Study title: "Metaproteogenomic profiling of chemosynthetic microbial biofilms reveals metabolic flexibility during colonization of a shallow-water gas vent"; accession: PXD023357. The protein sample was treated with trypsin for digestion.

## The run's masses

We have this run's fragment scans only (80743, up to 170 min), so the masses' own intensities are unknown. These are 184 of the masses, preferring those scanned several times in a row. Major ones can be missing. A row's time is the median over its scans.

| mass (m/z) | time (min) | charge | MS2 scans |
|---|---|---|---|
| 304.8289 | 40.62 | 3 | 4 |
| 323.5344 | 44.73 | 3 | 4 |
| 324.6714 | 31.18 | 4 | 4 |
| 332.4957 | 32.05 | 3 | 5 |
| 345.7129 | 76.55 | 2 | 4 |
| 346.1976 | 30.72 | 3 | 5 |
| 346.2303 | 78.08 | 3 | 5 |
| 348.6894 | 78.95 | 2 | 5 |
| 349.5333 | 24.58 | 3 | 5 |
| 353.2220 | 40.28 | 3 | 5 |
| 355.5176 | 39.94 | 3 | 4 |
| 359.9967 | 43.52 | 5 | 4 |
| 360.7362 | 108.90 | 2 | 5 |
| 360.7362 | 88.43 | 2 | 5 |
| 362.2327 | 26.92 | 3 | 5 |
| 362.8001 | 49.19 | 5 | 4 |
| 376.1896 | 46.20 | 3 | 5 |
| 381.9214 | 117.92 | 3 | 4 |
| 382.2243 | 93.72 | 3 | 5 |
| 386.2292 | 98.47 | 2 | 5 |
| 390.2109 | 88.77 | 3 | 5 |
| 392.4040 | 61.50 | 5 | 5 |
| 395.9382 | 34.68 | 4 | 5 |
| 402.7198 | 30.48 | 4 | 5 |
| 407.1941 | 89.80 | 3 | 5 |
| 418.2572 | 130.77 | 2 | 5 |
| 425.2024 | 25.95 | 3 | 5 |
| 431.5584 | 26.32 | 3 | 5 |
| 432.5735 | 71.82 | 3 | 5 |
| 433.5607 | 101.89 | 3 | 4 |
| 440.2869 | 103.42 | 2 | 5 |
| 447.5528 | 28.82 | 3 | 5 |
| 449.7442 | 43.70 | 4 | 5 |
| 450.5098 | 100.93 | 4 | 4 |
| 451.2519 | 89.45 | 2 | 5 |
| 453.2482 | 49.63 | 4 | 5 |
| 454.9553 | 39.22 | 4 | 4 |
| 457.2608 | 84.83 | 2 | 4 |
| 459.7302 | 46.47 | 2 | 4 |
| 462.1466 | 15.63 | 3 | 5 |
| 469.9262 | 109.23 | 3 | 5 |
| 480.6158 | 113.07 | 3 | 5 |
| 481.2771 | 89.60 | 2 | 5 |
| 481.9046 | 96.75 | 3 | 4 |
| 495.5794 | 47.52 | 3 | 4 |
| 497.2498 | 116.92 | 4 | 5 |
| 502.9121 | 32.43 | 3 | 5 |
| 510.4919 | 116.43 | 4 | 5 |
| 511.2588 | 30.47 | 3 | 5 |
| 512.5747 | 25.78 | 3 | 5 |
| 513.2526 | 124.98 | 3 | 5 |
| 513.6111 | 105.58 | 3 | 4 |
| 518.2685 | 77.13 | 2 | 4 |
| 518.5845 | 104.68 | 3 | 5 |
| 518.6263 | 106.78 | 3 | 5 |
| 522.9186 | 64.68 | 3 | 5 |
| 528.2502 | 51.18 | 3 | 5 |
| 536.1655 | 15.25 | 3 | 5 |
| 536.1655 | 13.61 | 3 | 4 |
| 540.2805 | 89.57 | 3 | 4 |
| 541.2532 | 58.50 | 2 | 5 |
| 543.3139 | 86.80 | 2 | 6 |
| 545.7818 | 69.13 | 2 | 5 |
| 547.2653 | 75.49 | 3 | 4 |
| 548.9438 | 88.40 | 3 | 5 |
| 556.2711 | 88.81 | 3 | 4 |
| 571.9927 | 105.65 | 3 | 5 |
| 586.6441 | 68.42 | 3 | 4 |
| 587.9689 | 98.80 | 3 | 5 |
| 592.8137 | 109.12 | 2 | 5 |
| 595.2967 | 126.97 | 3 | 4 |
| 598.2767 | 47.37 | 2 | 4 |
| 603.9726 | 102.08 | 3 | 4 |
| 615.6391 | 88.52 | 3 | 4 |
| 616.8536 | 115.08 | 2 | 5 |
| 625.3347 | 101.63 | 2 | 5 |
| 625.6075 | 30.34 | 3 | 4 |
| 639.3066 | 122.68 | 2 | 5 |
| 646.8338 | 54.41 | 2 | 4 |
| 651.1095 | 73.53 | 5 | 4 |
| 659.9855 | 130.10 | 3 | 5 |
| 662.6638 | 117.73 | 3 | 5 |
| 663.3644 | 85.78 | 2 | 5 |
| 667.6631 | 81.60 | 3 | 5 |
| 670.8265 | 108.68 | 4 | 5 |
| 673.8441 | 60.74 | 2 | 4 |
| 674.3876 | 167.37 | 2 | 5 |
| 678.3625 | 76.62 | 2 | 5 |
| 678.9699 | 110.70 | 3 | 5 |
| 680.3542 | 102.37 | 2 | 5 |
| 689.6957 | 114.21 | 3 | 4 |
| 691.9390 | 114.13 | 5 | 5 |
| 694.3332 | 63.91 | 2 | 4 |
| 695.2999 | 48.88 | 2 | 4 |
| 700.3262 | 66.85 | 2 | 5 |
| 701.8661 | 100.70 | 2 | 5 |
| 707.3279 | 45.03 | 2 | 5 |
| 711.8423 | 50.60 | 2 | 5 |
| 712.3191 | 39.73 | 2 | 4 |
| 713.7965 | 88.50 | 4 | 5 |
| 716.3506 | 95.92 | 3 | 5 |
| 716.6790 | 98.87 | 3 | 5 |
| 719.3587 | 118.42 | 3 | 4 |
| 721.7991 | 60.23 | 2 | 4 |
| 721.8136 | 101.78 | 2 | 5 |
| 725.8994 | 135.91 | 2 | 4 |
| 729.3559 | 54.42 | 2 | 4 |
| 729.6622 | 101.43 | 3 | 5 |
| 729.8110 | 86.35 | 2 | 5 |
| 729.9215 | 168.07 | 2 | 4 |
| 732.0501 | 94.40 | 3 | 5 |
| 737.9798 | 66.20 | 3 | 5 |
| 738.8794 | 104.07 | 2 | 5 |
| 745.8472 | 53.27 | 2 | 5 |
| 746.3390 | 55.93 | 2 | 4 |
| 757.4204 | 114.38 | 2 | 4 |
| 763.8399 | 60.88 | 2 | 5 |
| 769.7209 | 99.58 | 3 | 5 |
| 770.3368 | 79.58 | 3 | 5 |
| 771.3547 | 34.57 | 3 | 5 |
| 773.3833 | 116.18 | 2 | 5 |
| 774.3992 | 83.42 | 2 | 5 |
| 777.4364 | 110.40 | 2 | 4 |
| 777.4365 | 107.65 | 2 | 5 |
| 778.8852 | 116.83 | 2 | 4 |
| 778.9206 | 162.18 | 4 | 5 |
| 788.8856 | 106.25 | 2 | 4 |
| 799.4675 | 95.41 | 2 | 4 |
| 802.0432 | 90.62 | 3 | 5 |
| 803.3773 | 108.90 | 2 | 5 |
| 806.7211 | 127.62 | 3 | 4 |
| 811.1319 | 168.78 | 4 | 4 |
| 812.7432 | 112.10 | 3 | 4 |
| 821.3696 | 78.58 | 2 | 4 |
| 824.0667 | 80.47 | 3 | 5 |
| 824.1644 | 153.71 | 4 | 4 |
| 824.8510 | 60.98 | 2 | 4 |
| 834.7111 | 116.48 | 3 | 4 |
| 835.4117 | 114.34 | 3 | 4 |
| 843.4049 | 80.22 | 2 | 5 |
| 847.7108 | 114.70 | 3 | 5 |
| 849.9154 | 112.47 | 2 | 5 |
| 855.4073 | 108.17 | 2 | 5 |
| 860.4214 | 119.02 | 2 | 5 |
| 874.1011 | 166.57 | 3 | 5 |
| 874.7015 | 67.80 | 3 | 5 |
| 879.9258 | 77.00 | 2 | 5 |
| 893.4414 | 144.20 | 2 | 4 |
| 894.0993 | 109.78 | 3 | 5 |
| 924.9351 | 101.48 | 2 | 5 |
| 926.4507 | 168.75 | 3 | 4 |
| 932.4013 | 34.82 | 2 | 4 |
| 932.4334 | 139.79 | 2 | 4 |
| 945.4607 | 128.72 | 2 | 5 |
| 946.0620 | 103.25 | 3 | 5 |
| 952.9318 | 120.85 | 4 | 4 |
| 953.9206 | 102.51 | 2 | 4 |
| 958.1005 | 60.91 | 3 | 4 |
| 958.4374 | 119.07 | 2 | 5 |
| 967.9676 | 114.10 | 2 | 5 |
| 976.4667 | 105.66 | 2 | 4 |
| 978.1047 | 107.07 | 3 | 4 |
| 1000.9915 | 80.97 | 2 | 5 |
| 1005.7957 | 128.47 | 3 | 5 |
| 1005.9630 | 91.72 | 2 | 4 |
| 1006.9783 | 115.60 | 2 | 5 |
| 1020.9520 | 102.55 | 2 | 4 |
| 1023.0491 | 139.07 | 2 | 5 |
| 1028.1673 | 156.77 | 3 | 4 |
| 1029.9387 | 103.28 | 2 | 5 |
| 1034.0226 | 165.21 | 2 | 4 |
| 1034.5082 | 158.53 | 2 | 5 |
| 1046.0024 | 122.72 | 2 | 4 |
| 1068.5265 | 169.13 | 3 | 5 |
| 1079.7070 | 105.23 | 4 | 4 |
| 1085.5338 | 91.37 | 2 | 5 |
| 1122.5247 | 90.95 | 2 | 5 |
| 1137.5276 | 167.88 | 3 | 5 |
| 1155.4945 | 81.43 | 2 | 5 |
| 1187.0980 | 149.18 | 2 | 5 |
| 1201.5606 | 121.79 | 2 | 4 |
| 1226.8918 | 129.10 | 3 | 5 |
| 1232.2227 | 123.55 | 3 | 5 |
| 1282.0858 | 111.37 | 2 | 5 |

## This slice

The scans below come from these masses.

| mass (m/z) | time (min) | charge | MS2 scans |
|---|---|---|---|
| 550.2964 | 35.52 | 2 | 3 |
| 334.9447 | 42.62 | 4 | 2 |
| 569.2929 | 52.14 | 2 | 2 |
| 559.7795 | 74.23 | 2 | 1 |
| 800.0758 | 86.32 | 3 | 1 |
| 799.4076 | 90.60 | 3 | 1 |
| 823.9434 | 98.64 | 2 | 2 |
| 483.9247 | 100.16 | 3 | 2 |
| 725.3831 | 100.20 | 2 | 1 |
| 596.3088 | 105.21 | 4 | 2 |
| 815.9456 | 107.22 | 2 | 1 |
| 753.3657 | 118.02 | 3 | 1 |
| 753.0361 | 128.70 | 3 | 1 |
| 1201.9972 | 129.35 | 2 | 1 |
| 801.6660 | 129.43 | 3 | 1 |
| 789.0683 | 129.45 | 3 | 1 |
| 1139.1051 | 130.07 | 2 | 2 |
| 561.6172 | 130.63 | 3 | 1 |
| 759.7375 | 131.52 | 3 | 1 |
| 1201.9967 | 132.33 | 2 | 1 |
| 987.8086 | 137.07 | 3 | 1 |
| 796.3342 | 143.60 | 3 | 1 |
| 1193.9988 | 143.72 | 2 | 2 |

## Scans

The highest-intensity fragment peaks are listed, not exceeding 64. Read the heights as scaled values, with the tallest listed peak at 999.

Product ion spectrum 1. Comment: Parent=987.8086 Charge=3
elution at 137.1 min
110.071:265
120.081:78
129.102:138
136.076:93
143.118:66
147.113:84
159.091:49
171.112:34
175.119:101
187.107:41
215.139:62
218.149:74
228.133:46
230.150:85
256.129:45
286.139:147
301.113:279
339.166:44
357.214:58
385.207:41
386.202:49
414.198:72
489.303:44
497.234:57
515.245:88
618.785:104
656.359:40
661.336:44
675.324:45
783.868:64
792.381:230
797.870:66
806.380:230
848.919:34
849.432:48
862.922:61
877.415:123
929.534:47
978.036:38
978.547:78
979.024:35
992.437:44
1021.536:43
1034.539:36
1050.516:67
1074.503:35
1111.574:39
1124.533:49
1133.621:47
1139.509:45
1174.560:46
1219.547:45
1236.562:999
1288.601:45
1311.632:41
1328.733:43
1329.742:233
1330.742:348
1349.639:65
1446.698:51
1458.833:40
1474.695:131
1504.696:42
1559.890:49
Matched peaks: 175.12: y1; 661.34: y5; 877.42: y7; 992.44: y8; 1139.51: y9; 1236.56: y10; 618.79: y10^2; 1349.64: y11; 675.32: y11^2; 1124.53: y18^2; 1288.60: y21^2; 171.11: b2; 286.14: b3; 385.21: b4; 1050.52: b10; 1311.63: b12; 1474.70: b13; 806.38: b14^2; 862.92: b15^2; 797.87: b14-17^2; 143.12: a2; 357.21: a4; 1446.70: a13; 110.07: imm. H; 120.08: imm. F; 136.08: imm. Y
Candidates:
* GLDVNDVTHVFNYHIPFDSESYVHR selected as M+1 (very high, 99%)

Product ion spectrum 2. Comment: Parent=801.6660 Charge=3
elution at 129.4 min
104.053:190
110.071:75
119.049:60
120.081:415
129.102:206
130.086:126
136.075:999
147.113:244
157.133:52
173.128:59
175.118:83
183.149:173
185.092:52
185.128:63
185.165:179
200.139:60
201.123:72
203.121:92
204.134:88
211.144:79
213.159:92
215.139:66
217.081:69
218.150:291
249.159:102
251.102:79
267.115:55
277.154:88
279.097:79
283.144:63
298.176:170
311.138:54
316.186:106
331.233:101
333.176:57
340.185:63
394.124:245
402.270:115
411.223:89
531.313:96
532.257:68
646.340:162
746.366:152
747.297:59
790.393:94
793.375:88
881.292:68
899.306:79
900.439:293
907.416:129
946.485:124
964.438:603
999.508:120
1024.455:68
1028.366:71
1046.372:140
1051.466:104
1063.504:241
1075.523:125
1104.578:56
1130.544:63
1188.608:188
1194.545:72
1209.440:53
Matched peaks: 147.11: y1; 218.15: y2; 331.23: y3; 402.27: y4; 531.31: y5; 646.34: y6; 793.38: y7; 907.42: y8; 964.44: y9; 1063.50: y10; 532.26: y10^2; 1194.55: y11; 279.10: b2; 394.12: b3; 899.31: b8; 1046.37: b9; 1209.44: b10; 129.10: y1-18; 130.09: y1-17; 200.14: y2-18; 201.12: y2-17; 900.44: y9-64; 999.51: y10-64; 1130.54: y11-64; 881.29: b8-18; 1028.37: b9-18; 251.10: a2; 157.13: internal-AI-28; 185.13: internal-AI; 217.08: internal-SE; 283.14: internal-FY-28; 311.14: internal-FY; 104.05: imm. M; 120.08: imm. F; 136.08: imm. Y
Candidates:
* YDDM(ox)SEAAFYMVGNM(ox)DEAIAK (very high, 99%)

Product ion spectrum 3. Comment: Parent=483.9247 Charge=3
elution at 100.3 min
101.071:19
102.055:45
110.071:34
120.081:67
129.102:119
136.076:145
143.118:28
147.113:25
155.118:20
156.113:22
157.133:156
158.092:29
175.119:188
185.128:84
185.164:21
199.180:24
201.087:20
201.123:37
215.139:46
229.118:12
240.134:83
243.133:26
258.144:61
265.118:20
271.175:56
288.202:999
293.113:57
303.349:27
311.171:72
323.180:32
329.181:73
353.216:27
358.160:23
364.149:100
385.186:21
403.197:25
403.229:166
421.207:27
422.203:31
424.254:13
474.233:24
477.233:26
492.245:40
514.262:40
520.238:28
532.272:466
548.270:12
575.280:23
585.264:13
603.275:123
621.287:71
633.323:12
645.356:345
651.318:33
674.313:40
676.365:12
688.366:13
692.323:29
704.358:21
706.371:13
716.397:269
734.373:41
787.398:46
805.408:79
Matched peaks: 175.12: y1; 288.20: y2; 403.23: y3; 532.27: y4; 645.36: y5; 323.18: y5^2; 716.40: y6; 258.14: b2; 421.21: b3; 621.29: b5; 734.37: b6; 805.41: b7; 158.09: y1-17; 271.18: y2-17; 514.26: y4-18; 240.13: b2-18; 403.20: b3-18; 603.28: b5-18; 787.40: b7-18; 102.06: a1; 706.37: a6; 157.13: internal-AL-28; 185.13: internal-AL; 201.09: internal-EA; 201.12: internal-DI-28; 215.14: internal-IE-28; 229.12: internal-DI; 243.13: internal-IE; 265.12: internal-YE-28; 293.11: internal-YE; 358.16: internal-IED; 364.15: internal-YEA; 477.23: internal-YEAL; 492.25: internal-KYEA; 136.08: imm. Y
Candidates:
* EKYEALAIEDIR (high, 95%)

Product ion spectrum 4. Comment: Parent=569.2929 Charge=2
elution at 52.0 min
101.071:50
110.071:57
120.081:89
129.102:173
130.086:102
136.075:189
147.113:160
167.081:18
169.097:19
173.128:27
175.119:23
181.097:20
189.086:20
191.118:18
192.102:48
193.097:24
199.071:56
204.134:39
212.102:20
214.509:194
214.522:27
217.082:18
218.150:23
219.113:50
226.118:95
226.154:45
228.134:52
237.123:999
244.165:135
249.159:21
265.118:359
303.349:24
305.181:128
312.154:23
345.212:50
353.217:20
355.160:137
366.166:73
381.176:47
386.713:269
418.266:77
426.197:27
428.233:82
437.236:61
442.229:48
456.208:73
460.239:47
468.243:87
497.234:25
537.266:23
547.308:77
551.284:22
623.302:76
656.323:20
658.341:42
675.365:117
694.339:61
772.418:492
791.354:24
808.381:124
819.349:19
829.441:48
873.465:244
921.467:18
Matched peaks: 147.11: y1; 218.15: y2; 305.18: y3; 418.27: y4; 547.31: y5; 675.37: y6; 772.42: y7; 386.71: y7^2; 873.47: y8; 437.24: y8^2; 265.12: b2; 366.17: b3; 129.10: y1-18; 130.09: y1-17; 658.34: y6-17; 428.23: y8-18^2; 237.12: a2; 226.12: internal-PQ; 355.16: internal-PQE; 456.21: internal-TPQE; 468.24: internal-PQEI; 101.07: imm. Q; 136.08: imm. Y
Candidates:
* TYTPQEISAK (very high, 99%)

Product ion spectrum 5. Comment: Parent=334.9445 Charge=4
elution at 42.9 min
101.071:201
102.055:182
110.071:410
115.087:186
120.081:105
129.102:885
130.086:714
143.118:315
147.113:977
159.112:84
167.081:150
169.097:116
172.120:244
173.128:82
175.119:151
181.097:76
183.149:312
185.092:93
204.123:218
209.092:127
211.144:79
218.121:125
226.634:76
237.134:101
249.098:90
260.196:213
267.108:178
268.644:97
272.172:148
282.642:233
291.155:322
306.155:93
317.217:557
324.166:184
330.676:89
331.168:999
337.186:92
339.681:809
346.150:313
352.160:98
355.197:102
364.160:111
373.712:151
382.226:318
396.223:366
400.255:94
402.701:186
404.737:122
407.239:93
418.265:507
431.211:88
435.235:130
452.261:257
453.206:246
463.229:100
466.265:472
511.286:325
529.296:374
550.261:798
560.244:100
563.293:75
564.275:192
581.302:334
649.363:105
Matched peaks: 147.11: y1; 260.20: y2; 317.22: y3; 159.11: y3^2; 418.27: y4; 452.26: b4; 226.63: b4^2; 581.30: b5; 291.16: b5^2; 339.68: b6^2; 396.22: b7^2; 129.10: y1-18; 130.09: y1-17; 400.26: y4-18; 529.30: y5-17; 435.24: b4-17; 218.12: b4-17^2; 563.29: b5-18; 564.28: b5-17; 282.64: b5-17^2; 330.68: b6-18^2; 331.17: b6-17^2; 183.15: internal-PL-28; 211.14: internal-PL; 237.13: internal-VH; 249.10: internal-HE-18; 267.11: internal-HE; 306.16: internal-SVH-18; 324.17: internal-SVH; 346.15: internal-HEP-18; 364.16: internal-HEP; 453.21: internal-SVHE; 463.23: internal-VHEP; 101.07: imm. Q; 102.06: imm. E; 110.07: imm. H
Candidates:
* KSVHEPLQTGIK (very high, 99%)

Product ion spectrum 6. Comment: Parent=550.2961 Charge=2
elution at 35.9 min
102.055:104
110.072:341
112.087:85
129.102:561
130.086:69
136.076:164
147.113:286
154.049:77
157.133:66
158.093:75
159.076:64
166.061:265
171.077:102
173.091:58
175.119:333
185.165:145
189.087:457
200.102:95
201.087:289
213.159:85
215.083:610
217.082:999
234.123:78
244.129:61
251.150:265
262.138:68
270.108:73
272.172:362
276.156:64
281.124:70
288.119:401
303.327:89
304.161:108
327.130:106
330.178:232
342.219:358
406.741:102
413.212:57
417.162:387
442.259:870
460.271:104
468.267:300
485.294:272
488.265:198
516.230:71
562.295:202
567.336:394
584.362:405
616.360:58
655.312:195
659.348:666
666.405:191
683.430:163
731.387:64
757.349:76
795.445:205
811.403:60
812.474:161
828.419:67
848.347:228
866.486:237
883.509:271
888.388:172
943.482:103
Matched peaks: 175.12: y1; 272.17: y2; 485.29: y4; 584.36: y5; 683.43: y6; 342.22: y6^2; 812.47: y7; 406.74: y7^2; 883.51: y8; 442.26: y8^2; 217.08: b2; 288.12: b3; 417.16: b4; 516.23: b5; 828.42: b8; 158.09: y1-17; 468.27: y4-17; 567.34: y5-17; 666.41: y6-17; 795.45: y7-17; 866.49: y8-17; 270.11: b3-18; 189.09: a2; 173.09: internal-EA-28; 201.09: internal-EA; 102.06: imm. E; 112.09: imm. R-17
Candidates:
* SEAQ(deam)VVGRPR (very high, 99%)

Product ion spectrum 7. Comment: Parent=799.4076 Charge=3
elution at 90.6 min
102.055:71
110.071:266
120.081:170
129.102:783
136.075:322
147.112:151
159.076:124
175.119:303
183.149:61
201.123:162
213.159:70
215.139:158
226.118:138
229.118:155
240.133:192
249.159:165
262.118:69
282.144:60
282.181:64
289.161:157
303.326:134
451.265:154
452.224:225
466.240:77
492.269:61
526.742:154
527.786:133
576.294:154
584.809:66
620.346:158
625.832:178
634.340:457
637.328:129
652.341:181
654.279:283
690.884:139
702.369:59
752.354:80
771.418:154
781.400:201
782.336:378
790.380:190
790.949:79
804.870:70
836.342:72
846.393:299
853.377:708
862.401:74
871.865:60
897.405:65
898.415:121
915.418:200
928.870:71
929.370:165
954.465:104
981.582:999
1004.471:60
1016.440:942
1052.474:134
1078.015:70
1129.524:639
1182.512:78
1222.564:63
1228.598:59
Matched peaks: 175.12: y1; 289.16: y2; 452.22: y3; 654.28: y5; 782.34: y6; 853.38: y7; 1016.44: y8; 1129.52: y9; 1228.60: y10; 1078.02: y19^2; 492.27: b9^2; 527.79: b10^2; 584.81: b11^2; 634.34: b12^2; 690.88: b13^2; 781.40: b7-18; 576.29: b11-17^2; 625.83: b12-17^2; 213.16: internal-VL; 282.18: internal-PLA; 136.08: imm. Y
Candidates:
* KIC(cam)GDKPLAANVLYAQSDYNR (very high, 99%)

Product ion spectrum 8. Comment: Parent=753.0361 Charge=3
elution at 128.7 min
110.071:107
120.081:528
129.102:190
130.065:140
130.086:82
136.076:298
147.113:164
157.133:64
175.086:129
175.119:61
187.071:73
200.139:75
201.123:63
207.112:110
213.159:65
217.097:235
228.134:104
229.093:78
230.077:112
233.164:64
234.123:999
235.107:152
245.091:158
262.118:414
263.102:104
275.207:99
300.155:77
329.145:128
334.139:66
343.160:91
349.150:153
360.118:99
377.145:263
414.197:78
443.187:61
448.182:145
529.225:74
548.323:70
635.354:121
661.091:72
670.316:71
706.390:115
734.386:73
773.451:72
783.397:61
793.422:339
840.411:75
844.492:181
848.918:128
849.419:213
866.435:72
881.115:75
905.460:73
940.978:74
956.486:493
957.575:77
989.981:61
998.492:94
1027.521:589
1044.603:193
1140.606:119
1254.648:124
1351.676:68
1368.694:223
Matched peaks: 147.11: y1; 275.21: y2; 548.32: y4; 635.35: y5; 706.39: y6; 793.42: y7; 956.49: y8; 1027.52: y9; 1140.61: y10; 1254.65: y11; 1368.69: y12; 734.39: y13^2; 848.92: y15^2; 905.46: y16^2; 940.98: y17^2; 998.49: y18^2; 262.12: b2; 377.15: b3; 448.18: b4; 129.10: y1-18; 130.09: y1-17; 1351.68: y12-17; 840.41: y15-17^2; 989.98: y18-17^2; 245.09: b2-17; 360.12: b3-17; 234.12: a2; 349.15: a3; 187.07: internal-DA; 200.14: internal-LN-28; 207.11: internal-AY-28; 228.13: internal-LN; 229.09: internal-NN; 230.08: internal-ND; 235.11: internal-AY; 263.10: internal-FD; 300.16: internal-DAL; 329.15: internal-NDV; 334.14: internal-FDA; 343.16: internal-LND; 414.20: internal-DALN; 443.19: internal-NDVN; 120.08: imm. F; 136.08: imm. Y; 849.42: y15^2+i
Candidates:
* NFDALNDVNNLAYSASC(cam)IKK (very high, 99%)

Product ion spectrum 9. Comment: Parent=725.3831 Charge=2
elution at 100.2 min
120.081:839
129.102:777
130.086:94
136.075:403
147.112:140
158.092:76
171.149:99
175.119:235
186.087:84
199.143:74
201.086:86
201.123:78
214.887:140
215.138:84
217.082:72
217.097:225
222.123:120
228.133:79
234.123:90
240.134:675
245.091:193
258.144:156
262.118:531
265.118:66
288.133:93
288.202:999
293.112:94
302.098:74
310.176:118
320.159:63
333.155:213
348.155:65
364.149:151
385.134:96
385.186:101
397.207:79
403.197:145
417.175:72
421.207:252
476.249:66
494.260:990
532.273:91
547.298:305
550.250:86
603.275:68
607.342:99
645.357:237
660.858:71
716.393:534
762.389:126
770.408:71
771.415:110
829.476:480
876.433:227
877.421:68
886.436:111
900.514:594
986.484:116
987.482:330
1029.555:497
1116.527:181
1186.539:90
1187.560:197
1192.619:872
Same neutral mass as scan 3, at another charge and at about the same time. Recurring here: that scan's b2, b3, y1, y2, y4, y5 and y6.
Matched peaks: 175.12: y1; 288.20: y2; 532.27: y4; 645.36: y5; 716.39: y6; 829.48: y7; 900.51: y8; 1029.56: y9; 1192.62: y10; 660.86: y11^2; 258.14: b2; 421.21: b3; 550.25: b4; 158.09: y1-17; 240.13: b2-18; 403.20: b3-18; 603.28: b5-18; 201.09: internal-EA; 265.12: internal-YE-28; 293.11: internal-YE; 364.15: internal-YEA; 136.08: imm. Y
Candidates:
* EKYEALAIEDIR (very high, 99%)
Likely interfering peptide: FNAETDYLPSYK [z=2] - 147.11: y1; 262.12: b2; 310.18: y2; 333.16: b3; 397.21: y3; 494.26: y4; 607.34: y5; 770.41: y6; 986.48: y8

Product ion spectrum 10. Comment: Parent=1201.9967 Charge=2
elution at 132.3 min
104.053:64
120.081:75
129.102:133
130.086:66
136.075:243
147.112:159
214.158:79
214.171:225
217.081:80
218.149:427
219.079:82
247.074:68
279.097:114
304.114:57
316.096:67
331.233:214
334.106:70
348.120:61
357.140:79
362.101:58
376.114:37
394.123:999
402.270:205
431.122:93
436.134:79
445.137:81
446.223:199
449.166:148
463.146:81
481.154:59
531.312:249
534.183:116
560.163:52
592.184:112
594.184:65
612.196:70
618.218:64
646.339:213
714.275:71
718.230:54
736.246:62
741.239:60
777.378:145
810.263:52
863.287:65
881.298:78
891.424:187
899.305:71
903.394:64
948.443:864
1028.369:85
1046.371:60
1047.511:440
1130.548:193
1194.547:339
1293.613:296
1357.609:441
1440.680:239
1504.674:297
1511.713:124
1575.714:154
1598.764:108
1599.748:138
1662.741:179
The same neutral mass as scan 2, in a different charge state, but 3 min later. A modification may sit on another residue here, which would move the fragments between the two sites. Recurring here: scan 2's b9, y1, y2, y3, y4, y5, y6 and y11.
Matched peaks: 147.11: y1; 218.15: y2; 331.23: y3; 402.27: y4; 531.31: y5; 646.34: y6; 777.38: y7; 891.42: y8; 948.44: y9; 1047.51: y10; 1194.55: y11; 1357.61: y12; 1504.67: y13; 1575.71: y14; 279.10: b2; 394.12: b3; 899.31: b8; 1046.37: b9; 129.10: y1-18; 130.09: y1-17; 1130.55: y11-64; 1293.61: y12-64; 1440.68: y13-64; 1511.71: y14-64; 376.11: b3-18; 810.26: b7-18; 881.30: b8-18; 1028.37: b9-18; 217.08: internal-SE; 219.08: internal-MD-28; 247.07: internal-MD; 104.05: imm. M; 120.08: imm. F; 136.08: imm. Y
Candidates:
* YDDM(ox)SEAAFYM(ox)VGNMDEAIAK (very high, 98%)

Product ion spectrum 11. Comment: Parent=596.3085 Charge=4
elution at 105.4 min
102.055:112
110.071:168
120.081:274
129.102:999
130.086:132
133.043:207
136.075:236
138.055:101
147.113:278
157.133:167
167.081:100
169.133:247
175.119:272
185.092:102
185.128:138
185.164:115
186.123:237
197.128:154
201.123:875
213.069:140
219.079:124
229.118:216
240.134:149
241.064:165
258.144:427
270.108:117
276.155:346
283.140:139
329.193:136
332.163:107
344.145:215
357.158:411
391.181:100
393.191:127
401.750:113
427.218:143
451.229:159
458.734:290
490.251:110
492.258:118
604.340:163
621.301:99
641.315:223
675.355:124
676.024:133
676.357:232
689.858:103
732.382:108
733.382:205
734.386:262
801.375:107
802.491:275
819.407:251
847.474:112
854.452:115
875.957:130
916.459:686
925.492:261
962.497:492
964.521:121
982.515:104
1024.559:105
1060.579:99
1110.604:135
Matched peaks: 147.11: y1; 276.16: y2; 391.18: y3; 490.25: y4; 732.38: y6; 819.41: y7; 916.46: y8; 458.73: y8^2; 676.02: y19^3; 357.16: b3; 129.10: y1-18; 130.09: y1-17; 258.14: y2-18; 133.04: a1; 344.15: internal-EVD; 427.22: internal-PSLE; 641.32: internal-PSLEVD; 102.06: imm. E; 676.36: y19^3+i
Candidates:
* C(cam)PVAAIRPAMVDGKPSLEVDEK (high, 90%)

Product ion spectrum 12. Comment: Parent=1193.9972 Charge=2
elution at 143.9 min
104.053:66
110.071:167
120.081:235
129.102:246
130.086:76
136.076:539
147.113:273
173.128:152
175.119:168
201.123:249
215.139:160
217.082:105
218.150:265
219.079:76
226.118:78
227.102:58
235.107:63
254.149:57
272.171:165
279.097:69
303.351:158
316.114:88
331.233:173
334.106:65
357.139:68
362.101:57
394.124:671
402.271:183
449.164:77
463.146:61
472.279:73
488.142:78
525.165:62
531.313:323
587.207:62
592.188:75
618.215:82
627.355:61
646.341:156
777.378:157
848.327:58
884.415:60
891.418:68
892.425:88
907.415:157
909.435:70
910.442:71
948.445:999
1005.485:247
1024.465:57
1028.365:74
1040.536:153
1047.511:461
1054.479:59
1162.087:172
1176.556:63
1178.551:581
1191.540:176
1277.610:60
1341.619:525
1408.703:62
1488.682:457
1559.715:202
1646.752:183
Relative to scan 2, this peptide measures about 16.00 Da lighter. Recurring here: that scan's b2, b3, y1, y2, y3, y4, y5 and y6. Shifted by that mass: that scan's y7 to 777.38, y8 to 891.42, y9 to 948.45, y10 to 1047.51, y11 to 1178.55.
Matched peaks: 147.11: y1; 218.15: y2; 331.23: y3; 402.27: y4; 531.31: y5; 646.34: y6; 777.38: y7; 891.42: y8; 948.45: y9; 1047.51: y10; 1178.55: y11; 1341.62: y12; 1488.68: y13; 1559.72: y14; 279.10: b2; 394.12: b3; 129.10: y1-18; 130.09: y1-17; 201.12: y2-17; 1028.37: b9-18; 217.08: internal-SE; 316.11: internal-DEA; 104.05: imm. M; 120.08: imm. F; 136.08: imm. Y
Candidates:
* YDDM(ox)SEAAFYMVGNMDEAIAK (very high, 99%)

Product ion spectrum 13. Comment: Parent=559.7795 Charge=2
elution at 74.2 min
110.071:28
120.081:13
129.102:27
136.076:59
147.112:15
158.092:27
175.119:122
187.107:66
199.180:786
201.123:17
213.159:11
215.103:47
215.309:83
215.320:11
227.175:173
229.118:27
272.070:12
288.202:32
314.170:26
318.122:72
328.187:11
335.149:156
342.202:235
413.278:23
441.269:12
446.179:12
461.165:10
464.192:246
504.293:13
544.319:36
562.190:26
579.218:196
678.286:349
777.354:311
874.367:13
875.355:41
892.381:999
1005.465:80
Matched peaks: 175.12: y1; 335.15: y2; 464.19: y3; 579.22: y4; 678.29: y5; 777.35: y6; 892.38: y7; 1005.47: y8; 227.18: b2; 342.20: b3; 441.27: b4; 158.09: y1-17; 318.12: y2-17; 446.18: y3-18; 562.19: y4-17; 874.37: y7-18; 875.36: y7-17; 199.18: a2; 413.28: a4; 187.11: internal-DV-28; 201.12: internal-ID-28; 215.10: internal-DV; 229.12: internal-ID; 314.17: internal-DVV; 328.19: internal-IDV
Candidates:
* LIDVVDEC(cam)R (very high, 99%)

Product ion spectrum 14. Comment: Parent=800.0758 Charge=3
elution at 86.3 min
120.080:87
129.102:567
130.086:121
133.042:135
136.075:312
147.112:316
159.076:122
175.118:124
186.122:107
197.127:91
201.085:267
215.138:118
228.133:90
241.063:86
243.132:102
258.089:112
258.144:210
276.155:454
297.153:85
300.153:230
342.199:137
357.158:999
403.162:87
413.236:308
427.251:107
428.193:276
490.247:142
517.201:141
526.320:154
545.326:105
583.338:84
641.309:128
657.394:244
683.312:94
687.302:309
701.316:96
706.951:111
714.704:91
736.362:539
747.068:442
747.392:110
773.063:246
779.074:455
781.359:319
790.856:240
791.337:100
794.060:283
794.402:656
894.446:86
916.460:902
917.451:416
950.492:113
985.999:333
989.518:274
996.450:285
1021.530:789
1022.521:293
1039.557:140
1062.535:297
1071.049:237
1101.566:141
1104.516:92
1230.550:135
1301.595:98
Compared with scan 11, the neutral mass is about 16.00 Da heavier. Shared peaks include that scan's b3, y1, y2, y4 and y8.
Matched peaks: 147.11: y1; 276.16: y2; 490.25: y4; 916.46: y8; 1101.57: y10; 950.49: y17^2; 986.00: y18^2; 1021.53: y19^2; 1071.05: y20^2; 258.09: b2; 357.16: b3; 428.19: b4; 129.10: y1-18; 130.09: y1-17; 258.14: y2-18; 1062.54: y20-17^2; 133.04: a1; 794.06: p-18^3; 794.40: p-17^3; 186.12: internal-GK; 197.13: internal-PV; 215.14: internal-LE-28; 243.13: internal-LE; 342.20: internal-LEV; 641.31: internal-PSLEVD
Candidates:
* C(cam)PVAAIRPAM(ox)VDGKPSLEVDEK (high, 90%)

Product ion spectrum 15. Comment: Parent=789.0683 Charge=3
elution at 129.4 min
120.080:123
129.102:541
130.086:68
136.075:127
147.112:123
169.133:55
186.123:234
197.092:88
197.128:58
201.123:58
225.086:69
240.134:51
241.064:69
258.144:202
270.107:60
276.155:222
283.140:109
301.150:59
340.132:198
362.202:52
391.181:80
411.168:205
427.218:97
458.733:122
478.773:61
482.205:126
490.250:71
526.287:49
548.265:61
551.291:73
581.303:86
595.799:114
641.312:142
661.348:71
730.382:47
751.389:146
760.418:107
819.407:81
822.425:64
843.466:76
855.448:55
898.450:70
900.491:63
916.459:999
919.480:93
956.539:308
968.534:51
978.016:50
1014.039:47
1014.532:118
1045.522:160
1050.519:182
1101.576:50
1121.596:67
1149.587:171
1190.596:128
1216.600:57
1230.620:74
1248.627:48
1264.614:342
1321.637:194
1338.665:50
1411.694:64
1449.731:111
Compared with scan 11, this peptide measures about 17.02 Da lighter. Recurring here: scan 11's y1, y2, y3, y4, y7, y8 and y8^2. Moved by the same mass: scan 11's b3 to 340.13.
Matched peaks: 147.11: y1; 276.16: y2; 391.18: y3; 490.25: y4; 819.41: y7; 916.46: y8; 458.73: y8^2; 1101.58: y10; 551.29: y10^2; 1216.60: y11; 978.02: y18^2; 241.06: b2; 340.13: b3; 411.17: b4; 482.21: b5; 751.39: b7; 919.48: b9; 1050.52: b10; 1149.59: b11; 1264.61: b12; 1321.64: b13; 1449.73: b14; 1045.52: b20^2; 129.10: y1-18; 130.09: y1-17; 258.14: y2-18; 898.45: y8-18; 1121.60: a11; 169.13: internal-PV-28; 186.12: internal-GK; 197.13: internal-PV; 201.12: internal-SL; 301.15: internal-DGK; 427.22: internal-PSLE; 526.29: internal-PSLEV; 641.31: internal-PSLEVD
Candidates:
* C(pyrocam)PVAAIRPAMVDGKPSLEVDEK (moderate, 75%)
* something else (very low, 25%)

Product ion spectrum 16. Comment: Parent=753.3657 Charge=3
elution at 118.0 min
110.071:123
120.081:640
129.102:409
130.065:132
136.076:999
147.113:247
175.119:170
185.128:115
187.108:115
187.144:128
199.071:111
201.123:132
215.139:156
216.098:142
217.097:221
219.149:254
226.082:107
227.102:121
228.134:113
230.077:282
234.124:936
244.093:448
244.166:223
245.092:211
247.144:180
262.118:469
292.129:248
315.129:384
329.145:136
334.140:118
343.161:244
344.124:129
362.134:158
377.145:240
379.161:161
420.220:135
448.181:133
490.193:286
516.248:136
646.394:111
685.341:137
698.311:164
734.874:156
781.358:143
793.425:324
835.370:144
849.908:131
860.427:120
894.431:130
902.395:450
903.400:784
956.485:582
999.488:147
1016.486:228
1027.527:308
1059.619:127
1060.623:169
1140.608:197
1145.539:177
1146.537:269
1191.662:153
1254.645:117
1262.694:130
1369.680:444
Against scan 8, the neutral mass is about 0.99 Da heavier. Recurring here: that scan's b3, b4, y1, y7, y8, y9, y10 and y11. Moved by the same mass, divided by the ion's charge: scan 8's y12 to 1369.68, y13^2 to 734.87.
Matched peaks: 147.11: y1; 793.43: y7; 956.49: y8; 1027.53: y9; 1140.61: y10; 1254.65: y11; 1369.68: y12; 685.34: y12^2; 734.87: y13^2; 262.12: b2; 377.15: b3; 448.18: b4; 129.10: y1-18; 245.09: b2-17; 234.12: a2; 329.15: internal-NDV; 334.14: internal-FDA; 343.16: internal-LND; 120.08: imm. F; 136.08: imm. Y
Candidates:
* NFDALNDVN(deam)NLAYSASC(cam)IKK (high, 90%)
* NFDALNDVNN(deam)LAYSASC(cam)IKK (very low, 10%)
The peaks do not settle the modification site.

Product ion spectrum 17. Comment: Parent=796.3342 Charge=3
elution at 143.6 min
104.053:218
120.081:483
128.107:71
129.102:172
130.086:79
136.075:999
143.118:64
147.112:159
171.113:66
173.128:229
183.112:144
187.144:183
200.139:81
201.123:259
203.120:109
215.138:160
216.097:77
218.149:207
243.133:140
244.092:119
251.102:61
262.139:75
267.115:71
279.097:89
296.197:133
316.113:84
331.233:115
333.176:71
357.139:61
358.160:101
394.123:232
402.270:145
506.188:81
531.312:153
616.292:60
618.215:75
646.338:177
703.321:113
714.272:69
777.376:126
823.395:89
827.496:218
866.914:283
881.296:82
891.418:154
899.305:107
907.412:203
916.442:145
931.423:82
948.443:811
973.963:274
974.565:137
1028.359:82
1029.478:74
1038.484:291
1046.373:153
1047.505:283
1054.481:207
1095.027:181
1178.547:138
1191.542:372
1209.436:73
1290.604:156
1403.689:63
The same neutral mass as scan 12, in a different charge state and at about the same time. The peaks in common include that scan's y4, y5, y6, y7, y8, y9, y10 and y11.
Matched peaks: 147.11: y1; 218.15: y2; 331.23: y3; 402.27: y4; 531.31: y5; 646.34: y6; 777.38: y7; 891.42: y8; 948.44: y9; 1047.51: y10; 1178.55: y11; 279.10: b2; 394.12: b3; 899.31: b8; 1046.37: b9; 1209.44: b10; 129.10: y1-18; 130.09: y1-17; 200.14: y2-18; 201.12: y2-17; 931.42: y9-17; 881.30: b8-18; 1028.36: b9-18; 251.10: a2; 316.11: internal-DEA; 104.05: imm. M; 120.08: imm. F; 136.08: imm. Y
Candidates:
* YDDM(ox)SEAAFYMVGNMDEAIAK (very high, 99%)

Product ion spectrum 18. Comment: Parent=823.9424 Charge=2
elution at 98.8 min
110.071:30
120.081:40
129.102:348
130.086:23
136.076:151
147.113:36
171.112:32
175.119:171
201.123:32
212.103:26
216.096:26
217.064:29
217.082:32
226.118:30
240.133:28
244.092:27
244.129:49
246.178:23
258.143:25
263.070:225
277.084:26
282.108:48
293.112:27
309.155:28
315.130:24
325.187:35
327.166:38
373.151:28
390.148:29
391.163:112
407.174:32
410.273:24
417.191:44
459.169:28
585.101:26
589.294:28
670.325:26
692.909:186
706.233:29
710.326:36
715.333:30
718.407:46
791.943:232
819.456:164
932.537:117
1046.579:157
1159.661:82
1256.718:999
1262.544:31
Matched peaks: 175.12: y1; 718.41: y6; 819.46: y7; 932.54: y8; 1046.58: y9; 1159.66: y10; 1256.72: y11; 692.91: y12^2; 263.07: b2; 391.16: b3; 327.17: b3-64; 373.15: b3-18; 791.94: p-64^2; 201.12: internal-TV; 244.13: internal-DK; 325.19: internal-PLN
Candidates:
* M(ox)DKPLNITTIETVR (very high, 99%)

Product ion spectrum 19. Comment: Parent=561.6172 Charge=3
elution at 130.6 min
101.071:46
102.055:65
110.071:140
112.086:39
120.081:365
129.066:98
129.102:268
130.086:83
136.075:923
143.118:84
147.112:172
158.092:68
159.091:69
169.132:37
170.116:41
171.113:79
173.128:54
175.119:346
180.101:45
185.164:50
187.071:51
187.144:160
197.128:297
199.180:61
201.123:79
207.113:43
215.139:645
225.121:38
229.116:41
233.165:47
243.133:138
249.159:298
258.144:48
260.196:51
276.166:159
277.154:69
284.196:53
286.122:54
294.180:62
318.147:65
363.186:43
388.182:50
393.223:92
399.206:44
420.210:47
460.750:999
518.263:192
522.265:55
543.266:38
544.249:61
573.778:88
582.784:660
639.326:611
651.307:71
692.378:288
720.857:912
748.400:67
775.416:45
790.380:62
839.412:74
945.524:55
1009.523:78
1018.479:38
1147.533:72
Matched peaks: 175.12: y1; 393.22: y3; 522.27: y4; 651.31: y5; 460.75: y7^2; 518.26: y8^2; 582.78: y9^2; 639.33: y10^2; 720.86: y11^2; 243.13: b2; 158.09: y1-17; 790.38: y6-17; 1147.53: y9-17; 573.78: y9-18^2; 225.12: b2-18; 388.18: b3-18; 102.06: a1; 215.14: a2; 201.12: internal-DL-28; 229.12: internal-DL; 249.16: internal-IY-28; 277.15: internal-IY; 112.09: imm. R-17; 120.08: imm. F; 136.08: imm. Y
Candidates:
* EIYIEDLREEFAR (very high, 99%)
Likely interfering peptide: IGIM(ox)PGMIFK [z=2] - 147.11: y1; 171.11: b2; 284.20: b3; 294.18: y2; 692.38: y6; 839.41: y7; 1009.52: y9

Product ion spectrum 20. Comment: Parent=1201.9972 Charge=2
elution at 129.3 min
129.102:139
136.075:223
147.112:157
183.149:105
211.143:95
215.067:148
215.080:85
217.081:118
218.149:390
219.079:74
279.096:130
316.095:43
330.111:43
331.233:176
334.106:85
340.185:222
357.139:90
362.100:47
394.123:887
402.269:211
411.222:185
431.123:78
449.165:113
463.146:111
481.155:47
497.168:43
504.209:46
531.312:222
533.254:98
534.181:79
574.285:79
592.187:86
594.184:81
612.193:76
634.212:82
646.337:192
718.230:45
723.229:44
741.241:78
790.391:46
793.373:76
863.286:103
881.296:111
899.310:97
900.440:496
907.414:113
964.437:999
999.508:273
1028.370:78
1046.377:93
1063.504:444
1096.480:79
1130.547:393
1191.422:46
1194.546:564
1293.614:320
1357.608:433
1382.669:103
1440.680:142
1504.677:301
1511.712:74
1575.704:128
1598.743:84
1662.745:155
The same precursor as scan 10, but 3 min earlier. A modification may sit on another residue here, which would move the fragments between the two sites. The peaks in common include that scan's y3, y4, y5, y6, y11, y12, y13 and y14.
Matched peaks: 147.11: y1; 218.15: y2; 331.23: y3; 402.27: y4; 531.31: y5; 646.34: y6; 793.37: y7; 907.41: y8; 964.44: y9; 1063.50: y10; 1194.55: y11; 1357.61: y12; 1504.68: y13; 1575.70: y14; 279.10: b2; 394.12: b3; 899.31: b8; 1046.38: b9; 129.10: y1-18; 900.44: y9-64; 999.51: y10-64; 1130.55: y11-64; 1293.61: y12-64; 1440.68: y13-64; 1511.71: y14-64; 881.30: b8-18; 1028.37: b9-18; 1191.42: b10-18; 217.08: internal-SE; 463.15: internal-M(ox)DEA; 136.08: imm. Y
Candidates:
* YDDM(ox)SEAAFYMVGNM(ox)DEAIAK (high, 95%)

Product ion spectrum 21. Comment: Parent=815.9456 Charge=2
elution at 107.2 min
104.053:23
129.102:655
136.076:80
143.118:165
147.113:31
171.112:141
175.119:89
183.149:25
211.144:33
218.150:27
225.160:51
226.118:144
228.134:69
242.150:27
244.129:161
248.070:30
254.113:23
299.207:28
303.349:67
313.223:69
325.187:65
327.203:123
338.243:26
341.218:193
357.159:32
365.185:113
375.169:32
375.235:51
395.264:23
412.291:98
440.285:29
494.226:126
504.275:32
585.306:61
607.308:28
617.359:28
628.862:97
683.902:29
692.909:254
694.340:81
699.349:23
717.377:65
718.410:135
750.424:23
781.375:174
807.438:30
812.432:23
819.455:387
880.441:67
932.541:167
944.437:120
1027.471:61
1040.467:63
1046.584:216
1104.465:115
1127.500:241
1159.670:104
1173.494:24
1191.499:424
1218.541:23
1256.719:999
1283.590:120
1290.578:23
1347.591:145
Against scan 18, this peptide measures about 15.99 Da lighter. Recurring here: scan 18's y1, y6, y7, y8, y9, y10, y11 and y12^2. Moved by the same mass: scan 18's b3 to 375.17.
Matched peaks: 175.12: y1; 375.24: y3; 504.28: y4; 617.36: y5; 718.41: y6; 819.46: y7; 932.54: y8; 1046.58: y9; 1159.67: y10; 1256.72: y11; 628.86: y11^2; 692.91: y12^2; 750.42: y13^2; 375.17: b3; 585.31: b5; 699.35: b6; 812.43: b7; 683.90: y12-18^2; 357.16: b3-18; 807.44: p-17^2; 325.19: internal-PLN; 104.05: imm. M
Candidates:
* MDKPLNITTIETVR (very high, 99%)
Likely interfering peptide: GIIGVSC(cam)YSSIEM(ox)AK [z=2] - 147.11: y1; 171.11: b2; 218.15: y2; 341.22: b4; 365.19: y3; 440.29: b5; 494.23: y4; 607.31: y5; 694.34: y6; 781.38: y7; 944.44: y8; 1104.47: y9; 1191.50: y10; 1290.58: y11; 1347.59: y12

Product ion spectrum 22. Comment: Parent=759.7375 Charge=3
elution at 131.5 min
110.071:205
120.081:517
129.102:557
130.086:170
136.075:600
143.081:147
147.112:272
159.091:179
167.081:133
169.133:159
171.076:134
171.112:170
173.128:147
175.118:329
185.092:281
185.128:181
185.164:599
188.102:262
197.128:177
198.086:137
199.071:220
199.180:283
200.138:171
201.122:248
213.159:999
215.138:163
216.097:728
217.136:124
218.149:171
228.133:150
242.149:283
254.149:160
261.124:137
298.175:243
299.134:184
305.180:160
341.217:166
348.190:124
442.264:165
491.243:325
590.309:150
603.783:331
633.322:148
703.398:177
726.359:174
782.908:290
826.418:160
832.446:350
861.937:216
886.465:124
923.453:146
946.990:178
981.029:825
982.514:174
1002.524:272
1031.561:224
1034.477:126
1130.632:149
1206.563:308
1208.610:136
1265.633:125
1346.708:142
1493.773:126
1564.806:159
Matched peaks: 147.11: y1; 218.15: y2; 305.18: y3; 491.24: y5; 590.31: y6; 703.40: y7; 1130.63: y11; 1346.71: y13; 1493.77: y14; 1564.81: y15; 782.91: y15^2; 832.45: y16^2; 981.03: y19^2; 1031.56: y20^2; 216.10: b2; 129.10: y1-18; 130.09: y1-17; 200.14: y2-18; 201.12: y2-17; 198.09: b2-18; 199.07: b2-17; 299.13: b3-18; 188.10: a2; 298.18: internal-PSI; 120.08: imm. F
Candidates:
* NTTPSIVAFTDKGEILVGESAK (very high, 99%)

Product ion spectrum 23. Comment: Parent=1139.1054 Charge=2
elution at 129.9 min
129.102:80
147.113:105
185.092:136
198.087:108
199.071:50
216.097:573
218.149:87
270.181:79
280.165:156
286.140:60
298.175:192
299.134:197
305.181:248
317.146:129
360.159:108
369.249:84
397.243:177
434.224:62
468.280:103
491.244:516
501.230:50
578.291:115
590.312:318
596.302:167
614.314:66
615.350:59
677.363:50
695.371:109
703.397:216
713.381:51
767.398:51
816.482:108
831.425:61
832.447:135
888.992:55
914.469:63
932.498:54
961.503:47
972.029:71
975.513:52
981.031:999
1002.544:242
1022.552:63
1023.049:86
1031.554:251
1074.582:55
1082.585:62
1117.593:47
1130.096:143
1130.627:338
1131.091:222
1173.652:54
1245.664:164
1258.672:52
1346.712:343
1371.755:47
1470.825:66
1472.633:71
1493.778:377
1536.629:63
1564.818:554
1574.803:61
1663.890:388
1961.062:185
The same neutral mass as scan 22, at another charge, but 2 min earlier. The peaks in common include scan 22's y6, y7, y13, y14, y15, y16^2, y19^2 and y20^2.
Matched peaks: 147.11: y1; 218.15: y2; 305.18: y3; 434.22: y4; 491.24: y5; 590.31: y6; 703.40: y7; 816.48: y8; 1002.54: y10; 1245.66: y12; 1346.71: y13; 1493.78: y14; 1564.82: y15; 1663.89: y16; 832.45: y16^2; 888.99: y17^2; 932.50: y18^2; 1961.06: y19; 981.03: y19^2; 1031.55: y20^2; 216.10: b2; 317.15: b3; 501.23: b5; 614.31: b6; 713.38: b7; 1574.80: b15; 129.10: y1-18; 972.03: y19-18^2; 1022.55: y20-18^2; 1023.05: y20-17^2; 198.09: b2-18; 199.07: b2-17; 299.13: b3-18; 596.30: b6-18; 695.37: b7-18; 767.40: b8-17; 1130.10: p-18^2; 185.09: internal-PS; 270.18: internal-LVG; 280.17: internal-PSI-18; 286.14: internal-TPS; 298.18: internal-PSI; 397.24: internal-PSIV; 468.28: internal-PSIVA; 615.35: internal-PSIVAF
Candidates:
* NTTPSIVAFTDKGEILVGESAK (very high, 99%)

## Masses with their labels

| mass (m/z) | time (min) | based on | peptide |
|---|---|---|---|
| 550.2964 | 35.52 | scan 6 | SEAQ(deam)VVGRPR |
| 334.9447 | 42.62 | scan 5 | KSVHEPLQTGIK |
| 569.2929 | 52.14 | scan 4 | TYTPQEISAK |
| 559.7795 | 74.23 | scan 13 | LIDVVDEC(cam)R |
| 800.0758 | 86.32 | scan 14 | C(cam)PVAAIRPAM(ox)VDGKPSLEVDEK |
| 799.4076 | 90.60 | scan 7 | KIC(cam)GDKPLAANVLYAQSDYNR |
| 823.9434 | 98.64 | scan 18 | M(ox)DKPLNITTIETVR |
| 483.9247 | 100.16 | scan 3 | EKYEALAIEDIR |
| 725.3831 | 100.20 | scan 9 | EKYEALAIEDIR |
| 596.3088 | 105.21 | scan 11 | C(cam)PVAAIRPAMVDGKPSLEVDEK |
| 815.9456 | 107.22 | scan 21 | MDKPLNITTIETVR |
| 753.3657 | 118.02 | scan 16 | NFDALNDVN(deam)NLAYSASC(cam)IKK (site uncertain) |
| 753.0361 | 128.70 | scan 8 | NFDALNDVNNLAYSASC(cam)IKK |
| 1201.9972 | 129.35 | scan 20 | YDDM(ox)SEAAFYMVGNM(ox)DEAIAK |
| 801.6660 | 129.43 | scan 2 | YDDM(ox)SEAAFYMVGNM(ox)DEAIAK |
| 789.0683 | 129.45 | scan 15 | C(pyrocam)PVAAIRPAMVDGKPSLEVDEK (uncertain) |
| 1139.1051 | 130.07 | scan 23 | NTTPSIVAFTDKGEILVGESAK |
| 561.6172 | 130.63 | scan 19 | EIYIEDLREEFAR |
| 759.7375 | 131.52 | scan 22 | NTTPSIVAFTDKGEILVGESAK |
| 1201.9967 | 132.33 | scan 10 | YDDM(ox)SEAAFYM(ox)VGNMDEAIAK |
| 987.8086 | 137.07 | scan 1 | GLDVNDVTHVFNYHIPFDSESYVHR selected as M+1 |
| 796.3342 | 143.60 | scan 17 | YDDM(ox)SEAAFYMVGNMDEAIAK |
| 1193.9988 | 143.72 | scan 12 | YDDM(ox)SEAAFYMVGNMDEAIAK |